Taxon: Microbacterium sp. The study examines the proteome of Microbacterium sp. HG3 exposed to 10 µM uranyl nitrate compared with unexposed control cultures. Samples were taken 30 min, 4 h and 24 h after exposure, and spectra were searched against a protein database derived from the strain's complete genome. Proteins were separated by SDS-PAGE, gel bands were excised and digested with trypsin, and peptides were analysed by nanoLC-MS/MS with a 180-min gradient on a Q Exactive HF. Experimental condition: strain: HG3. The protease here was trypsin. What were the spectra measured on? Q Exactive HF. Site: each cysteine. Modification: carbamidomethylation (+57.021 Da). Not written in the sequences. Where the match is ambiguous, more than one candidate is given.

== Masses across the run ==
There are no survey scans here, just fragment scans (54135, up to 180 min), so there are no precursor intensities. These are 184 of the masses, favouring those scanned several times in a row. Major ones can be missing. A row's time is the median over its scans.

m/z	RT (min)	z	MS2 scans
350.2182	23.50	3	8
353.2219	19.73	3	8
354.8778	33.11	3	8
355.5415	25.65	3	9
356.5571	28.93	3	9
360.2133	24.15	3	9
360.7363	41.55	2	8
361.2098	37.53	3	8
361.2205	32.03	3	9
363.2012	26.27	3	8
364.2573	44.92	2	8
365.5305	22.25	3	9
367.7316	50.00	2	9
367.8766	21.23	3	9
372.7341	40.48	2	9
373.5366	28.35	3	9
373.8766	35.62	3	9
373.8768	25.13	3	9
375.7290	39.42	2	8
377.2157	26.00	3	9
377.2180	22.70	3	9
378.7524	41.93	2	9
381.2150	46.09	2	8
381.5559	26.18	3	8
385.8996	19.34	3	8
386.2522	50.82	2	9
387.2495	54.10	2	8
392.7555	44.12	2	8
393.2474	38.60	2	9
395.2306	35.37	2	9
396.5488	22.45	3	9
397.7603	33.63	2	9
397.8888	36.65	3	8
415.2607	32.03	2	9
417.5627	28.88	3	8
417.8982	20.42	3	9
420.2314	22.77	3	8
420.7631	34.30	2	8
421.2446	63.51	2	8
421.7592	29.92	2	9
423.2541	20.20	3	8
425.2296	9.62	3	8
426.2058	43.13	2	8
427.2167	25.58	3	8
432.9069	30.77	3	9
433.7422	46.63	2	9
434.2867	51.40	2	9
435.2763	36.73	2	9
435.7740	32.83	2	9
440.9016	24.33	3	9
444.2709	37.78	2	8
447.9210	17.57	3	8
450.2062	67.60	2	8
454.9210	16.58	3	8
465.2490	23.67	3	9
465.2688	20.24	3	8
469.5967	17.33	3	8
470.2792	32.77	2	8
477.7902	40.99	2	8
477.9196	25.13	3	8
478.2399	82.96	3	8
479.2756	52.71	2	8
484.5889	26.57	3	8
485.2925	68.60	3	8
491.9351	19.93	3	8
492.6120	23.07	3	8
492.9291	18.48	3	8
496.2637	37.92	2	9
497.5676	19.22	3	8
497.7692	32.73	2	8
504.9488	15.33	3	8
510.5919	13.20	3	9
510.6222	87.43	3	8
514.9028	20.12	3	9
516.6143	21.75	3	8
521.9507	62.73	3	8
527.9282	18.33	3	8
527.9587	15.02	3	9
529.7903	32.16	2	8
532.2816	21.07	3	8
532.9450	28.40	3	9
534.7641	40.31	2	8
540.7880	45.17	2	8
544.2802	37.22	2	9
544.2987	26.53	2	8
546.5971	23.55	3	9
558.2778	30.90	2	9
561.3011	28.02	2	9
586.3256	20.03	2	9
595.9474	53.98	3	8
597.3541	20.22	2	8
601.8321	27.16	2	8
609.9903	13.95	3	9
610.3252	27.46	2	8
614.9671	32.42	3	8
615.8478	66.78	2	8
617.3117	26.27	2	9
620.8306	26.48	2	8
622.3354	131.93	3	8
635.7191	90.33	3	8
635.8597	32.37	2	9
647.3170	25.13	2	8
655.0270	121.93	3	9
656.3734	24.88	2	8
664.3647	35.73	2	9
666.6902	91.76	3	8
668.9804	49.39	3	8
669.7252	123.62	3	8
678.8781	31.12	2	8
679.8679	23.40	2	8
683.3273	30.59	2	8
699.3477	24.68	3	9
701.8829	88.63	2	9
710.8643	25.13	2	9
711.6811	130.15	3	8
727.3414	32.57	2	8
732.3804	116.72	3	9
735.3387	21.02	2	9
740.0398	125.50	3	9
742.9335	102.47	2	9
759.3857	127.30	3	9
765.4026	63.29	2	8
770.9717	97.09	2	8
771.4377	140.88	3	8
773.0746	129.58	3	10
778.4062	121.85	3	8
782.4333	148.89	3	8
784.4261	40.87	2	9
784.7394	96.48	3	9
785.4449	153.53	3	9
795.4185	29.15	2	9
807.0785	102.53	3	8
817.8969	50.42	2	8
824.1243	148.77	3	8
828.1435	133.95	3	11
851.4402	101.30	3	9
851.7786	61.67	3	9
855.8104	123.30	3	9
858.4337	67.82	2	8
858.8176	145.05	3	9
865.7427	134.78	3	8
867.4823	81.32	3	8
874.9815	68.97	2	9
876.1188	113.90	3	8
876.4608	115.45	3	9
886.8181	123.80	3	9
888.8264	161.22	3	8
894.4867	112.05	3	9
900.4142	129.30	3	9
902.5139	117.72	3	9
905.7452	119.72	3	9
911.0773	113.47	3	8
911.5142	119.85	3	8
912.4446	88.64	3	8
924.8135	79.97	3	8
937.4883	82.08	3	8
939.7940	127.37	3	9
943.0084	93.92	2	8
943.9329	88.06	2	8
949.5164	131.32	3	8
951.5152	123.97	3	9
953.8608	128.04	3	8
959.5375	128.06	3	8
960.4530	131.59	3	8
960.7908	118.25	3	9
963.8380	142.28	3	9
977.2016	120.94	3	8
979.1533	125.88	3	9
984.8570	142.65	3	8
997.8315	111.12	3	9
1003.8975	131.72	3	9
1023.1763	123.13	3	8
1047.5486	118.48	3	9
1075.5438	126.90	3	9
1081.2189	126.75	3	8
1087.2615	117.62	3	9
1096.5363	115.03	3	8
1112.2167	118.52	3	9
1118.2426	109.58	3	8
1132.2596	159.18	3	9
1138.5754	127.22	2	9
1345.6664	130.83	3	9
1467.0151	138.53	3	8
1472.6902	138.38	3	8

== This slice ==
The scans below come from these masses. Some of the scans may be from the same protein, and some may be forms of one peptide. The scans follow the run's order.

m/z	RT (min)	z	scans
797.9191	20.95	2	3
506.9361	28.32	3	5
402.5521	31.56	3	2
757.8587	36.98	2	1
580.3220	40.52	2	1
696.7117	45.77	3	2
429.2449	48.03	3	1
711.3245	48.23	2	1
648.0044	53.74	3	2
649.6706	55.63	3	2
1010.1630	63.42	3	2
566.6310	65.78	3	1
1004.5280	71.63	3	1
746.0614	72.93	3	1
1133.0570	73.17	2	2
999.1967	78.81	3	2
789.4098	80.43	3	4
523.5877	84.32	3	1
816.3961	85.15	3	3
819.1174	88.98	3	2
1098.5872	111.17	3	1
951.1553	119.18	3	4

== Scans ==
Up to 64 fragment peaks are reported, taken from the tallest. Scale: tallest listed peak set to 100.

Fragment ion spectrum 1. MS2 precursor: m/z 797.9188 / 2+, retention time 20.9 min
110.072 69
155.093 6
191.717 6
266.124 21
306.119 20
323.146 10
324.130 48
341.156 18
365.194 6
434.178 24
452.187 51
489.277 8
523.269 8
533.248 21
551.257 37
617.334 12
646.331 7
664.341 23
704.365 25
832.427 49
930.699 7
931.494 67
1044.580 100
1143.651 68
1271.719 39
Likeliest peptide: EGHQVLVQSGAGLGSR, probability 0.99
Annotated peaks:
- imm(H), 110.072
- internal HQ, 266.124
- b_3-H2O, 306.119
- internal GHQ, 323.146
- b_3, 324.130
- internal HQV, 365.194
- b_4-H2O, 434.178
- b_4, 452.187
- y_5, 489.277
- b_5-H2O, 533.248
- b_5, 551.257
- y_7, 617.334
- b_6-H2O, 646.331
- b_6, 664.341
- y_8, 704.365
- y_9, 832.427
- y_10, 931.494
- y_11, 1044.580
- y_12, 1143.651

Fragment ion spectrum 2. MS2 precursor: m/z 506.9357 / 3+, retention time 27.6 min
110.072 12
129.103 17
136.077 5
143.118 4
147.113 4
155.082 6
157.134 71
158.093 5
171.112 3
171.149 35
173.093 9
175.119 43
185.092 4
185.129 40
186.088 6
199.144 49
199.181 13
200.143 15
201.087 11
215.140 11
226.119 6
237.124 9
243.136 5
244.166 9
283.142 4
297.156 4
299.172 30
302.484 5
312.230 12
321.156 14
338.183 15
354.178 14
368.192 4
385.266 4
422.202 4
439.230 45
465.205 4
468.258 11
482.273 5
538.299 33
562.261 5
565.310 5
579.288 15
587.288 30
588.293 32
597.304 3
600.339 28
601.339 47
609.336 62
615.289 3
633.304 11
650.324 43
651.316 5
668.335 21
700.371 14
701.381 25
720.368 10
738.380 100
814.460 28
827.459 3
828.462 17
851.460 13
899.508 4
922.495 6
Likeliest peptide: EGKGPQAIEAVTYR, probability 0.99
Annotated peaks:
- imm(Y), 136.077
- internal AV-CO, 143.118
- internal GP, 155.082
- internal AI-CO, 157.134
- y_1-NH3, 158.093
- internal AV, 171.112
- internal EA-CO, 173.093
- y_1, 175.119
- internal AI, 185.129
- internal EA, 201.087
- internal IE-CO, 215.140
- b_5-H2O^2+, 226.119
- internal IE, 243.136
- internal GPQ, 283.142
- b_3-H2O, 297.156
- y_2-NH3, 321.156
- y_2, 338.183
- b_4-H2O, 354.178
- y_3-NH3, 422.202
- y_3, 439.230
- y_4, 538.299
- b_6-H2O, 579.288
- b_6, 597.304
- y_5, 609.336
- b_7-H2O, 650.324
- b_7-NH3, 651.316
- b_7, 668.335
- y_6-H2O, 720.368
- y_6, 738.380
- y_7, 851.460
- y_8, 922.495

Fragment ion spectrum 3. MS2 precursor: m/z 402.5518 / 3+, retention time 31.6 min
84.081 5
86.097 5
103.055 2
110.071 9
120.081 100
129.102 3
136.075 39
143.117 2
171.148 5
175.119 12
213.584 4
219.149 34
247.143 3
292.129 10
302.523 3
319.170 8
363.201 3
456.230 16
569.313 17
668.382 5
Likeliest peptide: FVAGYVLHSGR, probability 0.99
Annotated peaks:
- imm(L/I), 86.097
- imm(H), 110.071
- imm(F), 120.081
- imm(Y), 136.075
- y_1, 175.119
- a_2, 219.149
- b_2, 247.143
- internal AGY, 292.129
- y_3, 319.170
- y_4, 456.230
- y_5, 569.313
- y_6, 668.382

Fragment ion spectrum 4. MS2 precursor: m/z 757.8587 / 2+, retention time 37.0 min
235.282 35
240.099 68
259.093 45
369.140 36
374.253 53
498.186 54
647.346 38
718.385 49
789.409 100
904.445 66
Likeliest peptide: (-17.03)-QQEELDAAASDARK, probability 0.75 / (-17.03)-QQEEIDAAASDARK, probability 0.25
The I/L forms fit the peaks equally well.
Annotated peaks (first sequence):
- b_2, 240.099
- internal EE, 259.093
- b_3, 369.140
- y_3, 374.253
- b_4, 498.186
- y_6, 647.346
- y_7, 718.385
- y_8, 789.409
- y_9, 904.445

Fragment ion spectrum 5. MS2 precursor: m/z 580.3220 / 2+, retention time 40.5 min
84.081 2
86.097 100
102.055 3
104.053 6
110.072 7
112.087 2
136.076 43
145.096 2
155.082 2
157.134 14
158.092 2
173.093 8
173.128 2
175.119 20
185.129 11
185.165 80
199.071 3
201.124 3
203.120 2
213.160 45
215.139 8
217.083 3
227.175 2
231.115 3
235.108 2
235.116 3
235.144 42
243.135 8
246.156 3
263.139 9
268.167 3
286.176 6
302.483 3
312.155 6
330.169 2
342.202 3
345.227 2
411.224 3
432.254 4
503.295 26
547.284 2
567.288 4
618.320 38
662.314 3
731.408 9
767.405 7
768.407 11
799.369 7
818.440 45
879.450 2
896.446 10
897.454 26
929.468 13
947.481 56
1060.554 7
Likeliest peptide: VLESIDASVAR, probability 0.99
Annotated peaks:
- imm(L/I), 86.097
- imm(E), 102.055
- imm(R-NH3), 112.087
- y_1-NH3, 158.092
- internal SI-CO, 173.128
- y_1, 175.119
- a_2, 185.165
- internal ES-H2O, 199.071
- internal SI, 201.124
- b_2, 213.160
- internal LE-CO, 215.139
- internal ES, 217.083
- internal LE, 243.135
- y_2, 246.156
- internal LES-H2O, 312.155
- internal LES, 330.169
- b_3, 342.202
- y_3, 345.227
- b_4-H2O, 411.224
- y_4, 432.254
- y_5, 503.295
- y_6, 618.320
- y_7, 731.408
- y_8, 818.440
- y_9-H2O, 929.468
- y_9, 947.481
- y_10, 1060.554
Looks chimeric with: LATALLSGNVHDGDTVR, 3+, precursor 580.31. Ions: b_2 185.129, b_3 286.176, y_5 547.284, y_6 662.314, y_7 799.369

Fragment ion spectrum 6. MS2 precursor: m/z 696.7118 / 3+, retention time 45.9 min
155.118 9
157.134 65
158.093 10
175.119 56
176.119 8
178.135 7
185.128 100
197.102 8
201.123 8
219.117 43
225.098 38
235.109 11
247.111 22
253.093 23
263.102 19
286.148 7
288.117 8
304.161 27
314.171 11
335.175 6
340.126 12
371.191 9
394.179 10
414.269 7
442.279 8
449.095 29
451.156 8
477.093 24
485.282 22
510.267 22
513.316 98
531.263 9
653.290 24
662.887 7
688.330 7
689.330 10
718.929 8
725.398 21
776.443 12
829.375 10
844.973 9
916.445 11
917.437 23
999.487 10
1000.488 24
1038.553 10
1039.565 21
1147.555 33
Likeliest peptide: LAESHDIAAVVTRPDAPLGR, probability 0.90
Annotated peaks:
- a_2, 157.134
- y_1-NH3, 158.093
- y_1, 175.119
- b_2, 185.128
- internal AES, 288.117
- b_3, 314.171
- internal SHD, 340.126
- internal DIAA, 371.191
- y_4, 442.279
- y_5, 513.316
- b_6, 653.290
- y_7, 725.398

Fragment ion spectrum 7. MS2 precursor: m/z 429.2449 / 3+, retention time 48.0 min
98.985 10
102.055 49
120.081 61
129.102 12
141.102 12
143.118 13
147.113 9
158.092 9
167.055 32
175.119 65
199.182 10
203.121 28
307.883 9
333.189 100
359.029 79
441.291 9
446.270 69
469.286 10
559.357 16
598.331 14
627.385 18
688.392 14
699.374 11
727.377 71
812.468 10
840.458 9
Likeliest peptide: ARAGIEELLGTR, probability 0.99
Annotated peaks:
- imm(E), 102.055
- y_1-NH3, 158.092
- y_1, 175.119
- y_3, 333.189
- a_5, 441.291
- y_4, 446.270
- b_5, 469.286
- y_5, 559.357
- b_6, 598.331
- y_6, 688.392
- a_7, 699.374
- b_7, 727.377
- a_8, 812.468
- b_8, 840.458

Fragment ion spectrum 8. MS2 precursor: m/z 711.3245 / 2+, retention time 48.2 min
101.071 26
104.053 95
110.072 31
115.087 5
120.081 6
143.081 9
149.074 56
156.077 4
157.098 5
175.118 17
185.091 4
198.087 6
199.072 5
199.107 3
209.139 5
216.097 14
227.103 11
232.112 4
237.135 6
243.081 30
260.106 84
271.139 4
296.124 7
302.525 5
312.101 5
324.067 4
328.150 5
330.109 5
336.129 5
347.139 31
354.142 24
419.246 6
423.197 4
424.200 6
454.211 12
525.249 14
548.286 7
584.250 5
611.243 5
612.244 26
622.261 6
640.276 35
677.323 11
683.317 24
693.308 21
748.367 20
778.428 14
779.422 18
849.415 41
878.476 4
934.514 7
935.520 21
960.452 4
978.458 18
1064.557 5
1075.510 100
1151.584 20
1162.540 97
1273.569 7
Likeliest peptide: MQSPETAEEMLR, probability 0.99
Annotated peaks:
- imm(Q), 101.071
- imm(M), 104.053
- internal SP-CO, 157.098
- y_1, 175.118
- internal SP, 185.091
- internal QS-H2O, 198.087
- internal PE-CO, 199.107
- internal QS, 216.097
- internal PE, 227.103
- a_2, 232.112
- b_2-NH3, 243.081
- b_2, 260.106
- internal PET, 328.150
- b_3-NH3, 330.109
- b_3, 347.139
- y_3, 419.246
- y_4, 548.286
- y_5, 677.323
- y_6, 748.367
- y_7, 849.415
- y_8-H2O, 960.452
- y_8, 978.458
- y_9, 1075.510
- y_10, 1162.540
- y_11-NH3, 1273.569

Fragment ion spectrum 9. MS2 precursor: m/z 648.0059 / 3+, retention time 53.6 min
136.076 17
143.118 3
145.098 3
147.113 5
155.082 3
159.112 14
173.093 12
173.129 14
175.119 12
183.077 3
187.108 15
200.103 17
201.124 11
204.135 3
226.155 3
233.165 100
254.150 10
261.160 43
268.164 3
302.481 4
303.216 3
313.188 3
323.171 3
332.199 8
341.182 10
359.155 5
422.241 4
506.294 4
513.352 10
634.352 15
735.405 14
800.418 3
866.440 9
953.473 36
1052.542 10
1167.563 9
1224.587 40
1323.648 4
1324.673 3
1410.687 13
Likeliest peptide: FLATVSVGDVSMTGAGSSKK, probability 0.99
Annotated peaks:
- internal AT-CO, 145.098
- y_1, 147.113
- internal AT-H2O, 155.082
- internal VS-CO, 159.112
- internal AT, 173.093
- internal TV-CO, 173.129
- internal VS, 187.108
- internal TV, 201.124
- a_2, 233.165
- b_2, 261.160
- b_3, 332.199
- internal SVGD, 359.155
- y_5, 506.294
- y_7, 634.352
- y_8, 735.405
- y_9, 866.440
- y_10, 953.473
- y_11, 1052.542
- y_12, 1167.563
- y_13, 1224.587
- y_14, 1323.648
- y_15, 1410.687

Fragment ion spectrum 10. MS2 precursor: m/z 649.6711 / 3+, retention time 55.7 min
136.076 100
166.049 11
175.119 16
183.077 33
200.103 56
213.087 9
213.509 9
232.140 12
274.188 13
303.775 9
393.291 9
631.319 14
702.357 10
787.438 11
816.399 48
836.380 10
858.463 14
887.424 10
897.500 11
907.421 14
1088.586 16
Likeliest peptide: AQLDKIVEYANANRVDQ, probability 0.90
Annotated peaks:
- imm(Y), 136.076
- b_2-NH3, 183.077
- b_2, 200.103
- y_5, 631.319
- y_6, 702.357
- y_7, 816.399
- y_8, 887.424
- b_8, 897.500

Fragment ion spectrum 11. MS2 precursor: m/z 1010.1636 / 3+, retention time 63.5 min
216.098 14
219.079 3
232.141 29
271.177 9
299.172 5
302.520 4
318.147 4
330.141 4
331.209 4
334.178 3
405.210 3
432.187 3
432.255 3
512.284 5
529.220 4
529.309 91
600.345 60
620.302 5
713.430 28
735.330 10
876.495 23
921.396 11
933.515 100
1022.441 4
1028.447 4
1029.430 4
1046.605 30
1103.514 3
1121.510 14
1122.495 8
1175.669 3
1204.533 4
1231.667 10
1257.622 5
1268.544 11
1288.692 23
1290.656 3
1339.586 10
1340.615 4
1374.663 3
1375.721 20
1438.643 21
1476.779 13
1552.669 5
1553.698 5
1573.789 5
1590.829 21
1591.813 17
Likeliest peptide: AKAAYDDADTVM(+15.99)AVNTSGGQIGYLAPTVGR, probability 0.99
Annotated peaks:
- internal NT, 216.098
- internal M(+15.99)A, 219.079
- y_2, 232.141
- b_3, 271.177
- internal GQI, 299.172
- internal VM(+15.99)A, 318.147
- internal SGGQ, 330.141
- y_3, 331.209
- internal IGY, 334.178
- internal GYLA, 405.210
- y_4, 432.255
- y_5-NH3, 512.284
- y_5, 529.309
- y_6, 600.345
- b_6, 620.302
- y_7, 713.430
- b_7, 735.330
- y_8, 876.495
- b_9, 921.396
- y_9, 933.515
- b_10, 1022.441
- y_10, 1046.605
- b_11-H2O, 1103.514
- b_11, 1121.510
- y_12, 1231.667
- b_12, 1268.544
- y_13, 1288.692
- b_13, 1339.586
- b_27-H2O^2+, 1340.615
- y_14, 1375.721
- b_14, 1438.643
- y_15, 1476.779
- b_15, 1552.669
- y_16-NH3, 1573.789
- y_16, 1590.829

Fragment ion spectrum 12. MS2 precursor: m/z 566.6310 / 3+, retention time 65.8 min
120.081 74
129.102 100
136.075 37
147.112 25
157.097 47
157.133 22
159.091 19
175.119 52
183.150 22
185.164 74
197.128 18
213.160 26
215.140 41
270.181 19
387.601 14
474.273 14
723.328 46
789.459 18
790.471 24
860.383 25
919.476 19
Likeliest peptide: GVLVVLDAAHGCVTMR, probability 0.90
Annotated peaks:
- a_2, 129.102
- b_2, 157.097
- y_1, 175.119
- b_3, 270.181
- y_6, 723.328
- y_7, 860.383

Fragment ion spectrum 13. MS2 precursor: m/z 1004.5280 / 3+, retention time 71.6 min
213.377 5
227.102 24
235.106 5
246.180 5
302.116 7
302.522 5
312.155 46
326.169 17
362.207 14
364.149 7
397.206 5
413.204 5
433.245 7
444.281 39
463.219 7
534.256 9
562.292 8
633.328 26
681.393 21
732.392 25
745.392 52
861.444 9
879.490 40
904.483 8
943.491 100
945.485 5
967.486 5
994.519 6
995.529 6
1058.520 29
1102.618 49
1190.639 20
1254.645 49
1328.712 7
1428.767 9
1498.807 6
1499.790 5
Likeliest peptide: VVYAEAVEKLPEVATGTPVDPTPGM(+15.99)PTVK, probability 0.99
Annotated peaks:
- internal PE, 227.102
- internal YA, 235.106
- y_2, 246.180
- internal PGM(+15.99), 302.116
- internal PVD, 312.155
- internal PEV, 326.169
- b_3, 362.207
- internal YAE, 364.149
- internal PEVA, 397.206
- internal TPVD, 413.204
- b_4, 433.245
- y_4, 444.281
- internal VYAE, 463.219
- b_5, 562.292
- b_6, 633.328
- y_7-CH4SO, 681.393
- b_7, 732.392
- y_7, 745.392
- b_8, 861.444
- y_9-CH4SO, 879.490
- y_9, 943.491
- y_10-CH4SO, 994.519
- y_10-CH4SO iso1, 995.529
- y_10, 1058.520
- b_10, 1102.618
- y_12-CH4SO, 1190.639
- y_12, 1254.645
- b_12, 1328.712
- b_14, 1498.807

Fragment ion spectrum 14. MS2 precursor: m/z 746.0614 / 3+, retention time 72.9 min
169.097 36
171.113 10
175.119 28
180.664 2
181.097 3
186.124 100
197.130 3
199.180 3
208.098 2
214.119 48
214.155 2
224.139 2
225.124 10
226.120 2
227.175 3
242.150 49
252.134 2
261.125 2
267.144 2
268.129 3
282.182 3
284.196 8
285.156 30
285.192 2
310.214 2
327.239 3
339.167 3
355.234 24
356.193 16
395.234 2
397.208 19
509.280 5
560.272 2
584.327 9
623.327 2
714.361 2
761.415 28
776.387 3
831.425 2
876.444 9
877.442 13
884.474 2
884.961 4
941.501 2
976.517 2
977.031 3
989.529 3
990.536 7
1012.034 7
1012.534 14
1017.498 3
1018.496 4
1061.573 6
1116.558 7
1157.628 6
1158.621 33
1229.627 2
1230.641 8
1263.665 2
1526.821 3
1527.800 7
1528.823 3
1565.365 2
Likeliest peptide: NVAAIADEIEDRLIESGHKR, probability 0.90
Annotated peaks:
- internal VA, 171.113
- y_1, 175.119
- a_2, 186.124
- internal LI-CO, 199.180
- b_2, 214.119
- internal LI, 227.175
- internal VAA, 242.150
- b_3-H2O, 267.144
- b_3-NH3, 268.129
- b_3, 285.156
- b_4-NH3, 339.167
- internal VAAI, 355.234
- b_4, 356.193
- y_5, 584.327
- y_17^2+, 976.517
- y_18^2+, 1012.034
- y_18^2+ iso1, 1012.534
- y_19^2+, 1061.573

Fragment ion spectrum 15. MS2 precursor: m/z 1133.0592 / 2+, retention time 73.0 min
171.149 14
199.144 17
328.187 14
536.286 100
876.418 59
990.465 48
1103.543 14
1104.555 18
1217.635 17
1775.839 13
Likeliest peptide: VVEYGTADDVILNPQDPYTR, probability 0.90
Annotated peaks:
- a_2, 171.149
- b_2, 199.144
- b_3, 328.187
- y_4, 536.286
- y_7, 876.418
- y_8, 990.465
- y_9, 1103.543
- y_9 iso1, 1104.555

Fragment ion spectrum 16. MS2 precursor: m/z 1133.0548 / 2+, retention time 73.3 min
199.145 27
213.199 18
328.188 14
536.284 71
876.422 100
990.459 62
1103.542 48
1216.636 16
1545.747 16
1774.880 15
Same precursor as scan 15 and at about the same time. Shared peaks include that scan's b_2, b_3, y_4, y_7, y_8 and y_9.
Likeliest peptide: VVEYGTADDVILNPQDPYTR, probability 0.90
Annotated peaks:
- b_2, 199.145
- b_3, 328.188
- y_4, 536.284
- y_7, 876.422
- y_8, 990.459
- y_9, 1103.542
- y_10, 1216.636
- y_13, 1545.747
- y_16, 1774.880

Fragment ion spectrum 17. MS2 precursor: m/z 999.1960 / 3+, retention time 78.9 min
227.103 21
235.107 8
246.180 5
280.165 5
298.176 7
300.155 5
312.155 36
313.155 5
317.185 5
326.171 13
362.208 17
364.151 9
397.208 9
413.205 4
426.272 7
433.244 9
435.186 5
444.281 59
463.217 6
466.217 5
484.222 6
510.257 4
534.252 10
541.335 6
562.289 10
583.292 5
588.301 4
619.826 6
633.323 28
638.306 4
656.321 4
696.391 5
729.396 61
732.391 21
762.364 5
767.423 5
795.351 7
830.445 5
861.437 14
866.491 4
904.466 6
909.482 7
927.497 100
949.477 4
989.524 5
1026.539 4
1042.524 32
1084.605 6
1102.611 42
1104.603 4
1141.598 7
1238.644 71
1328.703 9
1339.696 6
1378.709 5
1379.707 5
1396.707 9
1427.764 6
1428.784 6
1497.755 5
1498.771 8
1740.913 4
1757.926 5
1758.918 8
Compared with scan 13, the neutral mass is about 16.00 Da lighter. Recurring here: that scan's b_5, b_6, b_7, b_8, b_10, b_12, y_2 and y_4. Moved by the same mass: scan 13's y_7 to 729.396, y_9 to 927.497, y_10 to 1042.524, y_12 to 1238.644.
Likeliest peptide: VVYAEAVEKLPEVATGTPVDPTPGMPTVK, probability 0.99
Annotated peaks:
- internal PE, 227.103
- internal YA, 235.107
- y_2, 246.180
- internal TPV-H2O, 280.165
- internal TPV, 298.176
- internal EAV, 300.155
- internal PVD, 312.155
- internal PEV, 326.171
- b_3, 362.208
- internal YAE, 364.151
- internal PEVA, 397.208
- internal TPVD, 413.205
- y_4-H2O, 426.272
- b_4, 433.244
- internal YAEA, 435.186
- y_4, 444.281
- internal VYAE, 463.217
- internal PTPGM, 484.222
- internal PVDPT, 510.257
- b_5, 562.289
- internal PGMPTV, 583.292
- y_12^2+, 619.826
- b_6, 633.323
- y_7, 729.396
- b_7, 732.391
- y_8, 830.445
- b_8, 861.437
- y_9-H2O, 909.482
- y_9, 927.497
- b_9, 989.524
- b_20-NH3^2+, 1026.539
- y_10, 1042.524
- b_10-H2O, 1084.605
- b_10, 1102.611
- y_11, 1141.598
- y_12, 1238.644
- b_12, 1328.703
- y_13, 1339.696
- y_14-H2O, 1378.709
- y_14-NH3, 1379.707
- y_14, 1396.707
- b_13, 1427.764
- y_15, 1497.755
- y_15 iso1, 1498.771
- b_17-NH3, 1740.913
- b_17, 1757.926
- b_17 iso1, 1758.918

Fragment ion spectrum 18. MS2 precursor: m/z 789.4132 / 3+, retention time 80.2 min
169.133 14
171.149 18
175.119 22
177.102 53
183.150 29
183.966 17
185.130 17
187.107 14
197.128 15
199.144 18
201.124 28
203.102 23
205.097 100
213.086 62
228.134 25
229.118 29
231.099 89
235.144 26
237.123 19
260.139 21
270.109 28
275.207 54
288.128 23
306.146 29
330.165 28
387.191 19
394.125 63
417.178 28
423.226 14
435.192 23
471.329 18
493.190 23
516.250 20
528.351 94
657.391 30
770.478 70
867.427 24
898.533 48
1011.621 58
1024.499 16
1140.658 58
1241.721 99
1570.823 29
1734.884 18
Likeliest peptide: FGTEVVYDDVTELQLEGPVKK, probability 0.99
Annotated peaks:
- internal PV-CO, 169.133
- internal VV-CO, 171.149
- a_2, 177.102
- internal PV, 197.128
- internal VV, 199.144
- internal VT, 201.124
- internal TE-CO, 203.102
- b_2, 205.097
- internal TE-H2O, 213.086
- internal EV, 229.118
- internal TE, 231.099
- y_2, 275.207
- b_3, 306.146
- internal TEV, 330.165
- internal GTEV, 387.191
- internal YDD, 394.125
- b_4-H2O, 417.178
- b_4, 435.192
- y_4, 471.329
- internal VYDD, 493.190
- b_5-H2O, 516.250
- y_5, 528.351
- y_6, 657.391
- y_7, 770.478
- y_8, 898.533
- y_9, 1011.621
- y_10, 1140.658
- y_11, 1241.721
- y_14, 1570.823

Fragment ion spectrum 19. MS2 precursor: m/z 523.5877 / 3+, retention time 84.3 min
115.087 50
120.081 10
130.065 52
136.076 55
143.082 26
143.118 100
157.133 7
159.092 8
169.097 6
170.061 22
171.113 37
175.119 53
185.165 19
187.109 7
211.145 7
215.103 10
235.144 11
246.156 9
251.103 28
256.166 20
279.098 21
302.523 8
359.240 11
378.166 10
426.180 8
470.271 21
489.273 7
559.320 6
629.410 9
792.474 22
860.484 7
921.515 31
Likeliest peptide: no peptide assigned

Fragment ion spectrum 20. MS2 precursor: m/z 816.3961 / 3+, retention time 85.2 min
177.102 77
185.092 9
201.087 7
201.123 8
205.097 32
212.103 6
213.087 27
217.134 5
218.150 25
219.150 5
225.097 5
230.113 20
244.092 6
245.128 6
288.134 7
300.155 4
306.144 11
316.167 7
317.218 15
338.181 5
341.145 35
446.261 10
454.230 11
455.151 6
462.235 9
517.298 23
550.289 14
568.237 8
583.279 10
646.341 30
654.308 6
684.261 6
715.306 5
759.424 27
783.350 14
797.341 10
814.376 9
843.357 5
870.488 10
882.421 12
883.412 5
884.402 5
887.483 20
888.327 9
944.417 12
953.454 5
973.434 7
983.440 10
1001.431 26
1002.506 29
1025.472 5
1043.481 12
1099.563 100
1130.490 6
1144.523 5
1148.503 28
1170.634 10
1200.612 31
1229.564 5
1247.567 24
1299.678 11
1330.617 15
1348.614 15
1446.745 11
Likeliest peptide: GFTQDDSHLFVTPDQLEAEVAK, probability 0.99
Annotated peaks:
- a_2, 177.102
- internal PD-CO, 185.092
- internal EA, 201.087
- y_2-NH3, 201.123
- b_2, 205.097
- internal TQ-H2O, 212.103
- internal PD, 213.087
- y_2, 218.150
- internal SH, 225.097
- internal TQ, 230.113
- internal QD, 244.092
- b_3-H2O, 288.134
- internal AEV, 300.155
- b_3, 306.144
- y_3, 317.218
- internal SHL, 338.181
- internal PDQ, 341.145
- y_4, 446.261
- internal PDQL, 454.230
- internal DDSH, 455.151
- y_5, 517.298
- y_10^2+, 550.289
- y_6, 646.341
- internal PDQLEA, 654.308
- y_7, 759.424
- y_8, 887.483
- a_9, 973.434
- b_9, 1001.431
- y_9, 1002.506
- y_10, 1099.563
- b_10-H2O, 1130.490
- b_10, 1148.503
- y_11, 1200.612
- b_11-H2O, 1229.564
- b_11, 1247.567
- y_12, 1299.678
- b_12-H2O, 1330.617
- b_12, 1348.614
- y_13, 1446.745

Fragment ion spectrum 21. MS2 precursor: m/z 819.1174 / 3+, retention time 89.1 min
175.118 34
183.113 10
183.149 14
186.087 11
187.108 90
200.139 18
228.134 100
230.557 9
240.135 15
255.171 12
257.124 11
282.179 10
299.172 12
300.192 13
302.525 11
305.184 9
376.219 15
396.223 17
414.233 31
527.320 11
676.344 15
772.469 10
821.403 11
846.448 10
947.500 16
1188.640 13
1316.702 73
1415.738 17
Likeliest peptide: SVINIASVAGQVGALQTGIHYAASK, probability 0.99
Annotated peaks:
- internal GQ, 186.087
- b_2, 187.108
- internal IN-CO, 200.139
- internal IN, 228.134
- internal AGQ, 257.124
- b_3-H2O, 282.179
- internal NIA, 299.172
- b_3, 300.192
- y_3, 305.184
- y_4, 376.219
- b_4-H2O, 396.223
- b_4, 414.233
- b_5, 527.320
- y_6, 676.344
- y_8, 846.448
- y_9, 947.500
- y_11, 1188.640
- y_13, 1316.702

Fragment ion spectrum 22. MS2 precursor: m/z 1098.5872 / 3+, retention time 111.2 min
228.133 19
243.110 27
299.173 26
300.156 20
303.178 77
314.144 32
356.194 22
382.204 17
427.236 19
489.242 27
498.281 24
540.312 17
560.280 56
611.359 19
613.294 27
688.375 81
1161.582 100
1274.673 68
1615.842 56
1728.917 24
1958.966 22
Likeliest peptide: ALIGGQAEVAVVDINDLGGNILGSTLDKAGEQR, probability 0.90
Annotated peaks:
- internal IN, 228.133
- internal GGQ, 243.110
- internal AEV, 300.156
- y_2, 303.178
- internal GGQA, 314.144
- internal IGGQ, 356.194
- y_4, 489.242
- b_6, 540.312
- y_5, 560.280
- y_6, 688.375
- y_11, 1161.582
- y_12, 1274.673
- y_16, 1615.842
- y_17, 1728.917

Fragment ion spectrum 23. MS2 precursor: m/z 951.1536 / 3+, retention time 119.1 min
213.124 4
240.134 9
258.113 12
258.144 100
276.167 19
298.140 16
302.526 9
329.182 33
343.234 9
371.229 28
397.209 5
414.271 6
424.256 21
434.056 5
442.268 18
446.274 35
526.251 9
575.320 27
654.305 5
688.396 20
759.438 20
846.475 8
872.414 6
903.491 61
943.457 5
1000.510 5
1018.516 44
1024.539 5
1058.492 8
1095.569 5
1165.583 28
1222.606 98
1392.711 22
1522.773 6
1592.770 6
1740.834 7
Likeliest peptide: not identified

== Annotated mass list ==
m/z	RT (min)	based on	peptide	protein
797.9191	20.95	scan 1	EGHQVLVQSGAGLGSR	-
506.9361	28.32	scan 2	EGKGPQAIEAVTYR	-
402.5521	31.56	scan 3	FVAGYVLHSGR	-
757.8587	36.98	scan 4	(-17.03)-QQEELDAAASDARK (I or L uncertain)	-
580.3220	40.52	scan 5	VLESIDASVAR	-
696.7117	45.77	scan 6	LAESHDIAAVVTRPDAPLGR	-
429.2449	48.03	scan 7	ARAGIEELLGTR	-
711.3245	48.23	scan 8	MQSPETAEEMLR	rsfS
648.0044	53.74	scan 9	FLATVSVGDVSMTGAGSSKK	-
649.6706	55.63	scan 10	AQLDKIVEYANANRVDQ	-
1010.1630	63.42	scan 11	AKAAYDDADTVM(+15.99)AVNTSGGQIGYLAPTVGR	-
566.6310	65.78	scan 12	GVLVVLDAAHGCVTMR	-
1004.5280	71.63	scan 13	VVYAEAVEKLPEVATGTPVDPTPGM(+15.99)PTVK	-
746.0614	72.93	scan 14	NVAAIADEIEDRLIESGHKR	rsfS
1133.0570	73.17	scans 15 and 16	VVEYGTADDVILNPQDPYTR	-
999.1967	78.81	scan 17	VVYAEAVEKLPEVATGTPVDPTPGMPTVK	-
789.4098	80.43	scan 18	FGTEVVYDDVTELQLEGPVKK	-
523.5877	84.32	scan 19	no label	-
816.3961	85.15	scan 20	GFTQDDSHLFVTPDQLEAEVAK	-
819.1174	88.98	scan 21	SVINIASVAGQVGALQTGIHYAASK	-
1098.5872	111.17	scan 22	ALIGGQAEVAVVDINDLGGNILGSTLDKAGEQR	-
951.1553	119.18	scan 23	no label	-

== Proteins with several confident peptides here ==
- Scans 8 and 14: 2 peptides of Ribosomal silencing factor RsfS (rsfS, A0AAD4A045, Microbacterium maritypicum). These scans cover residues 1-12 and 51-70 of its 126 residues.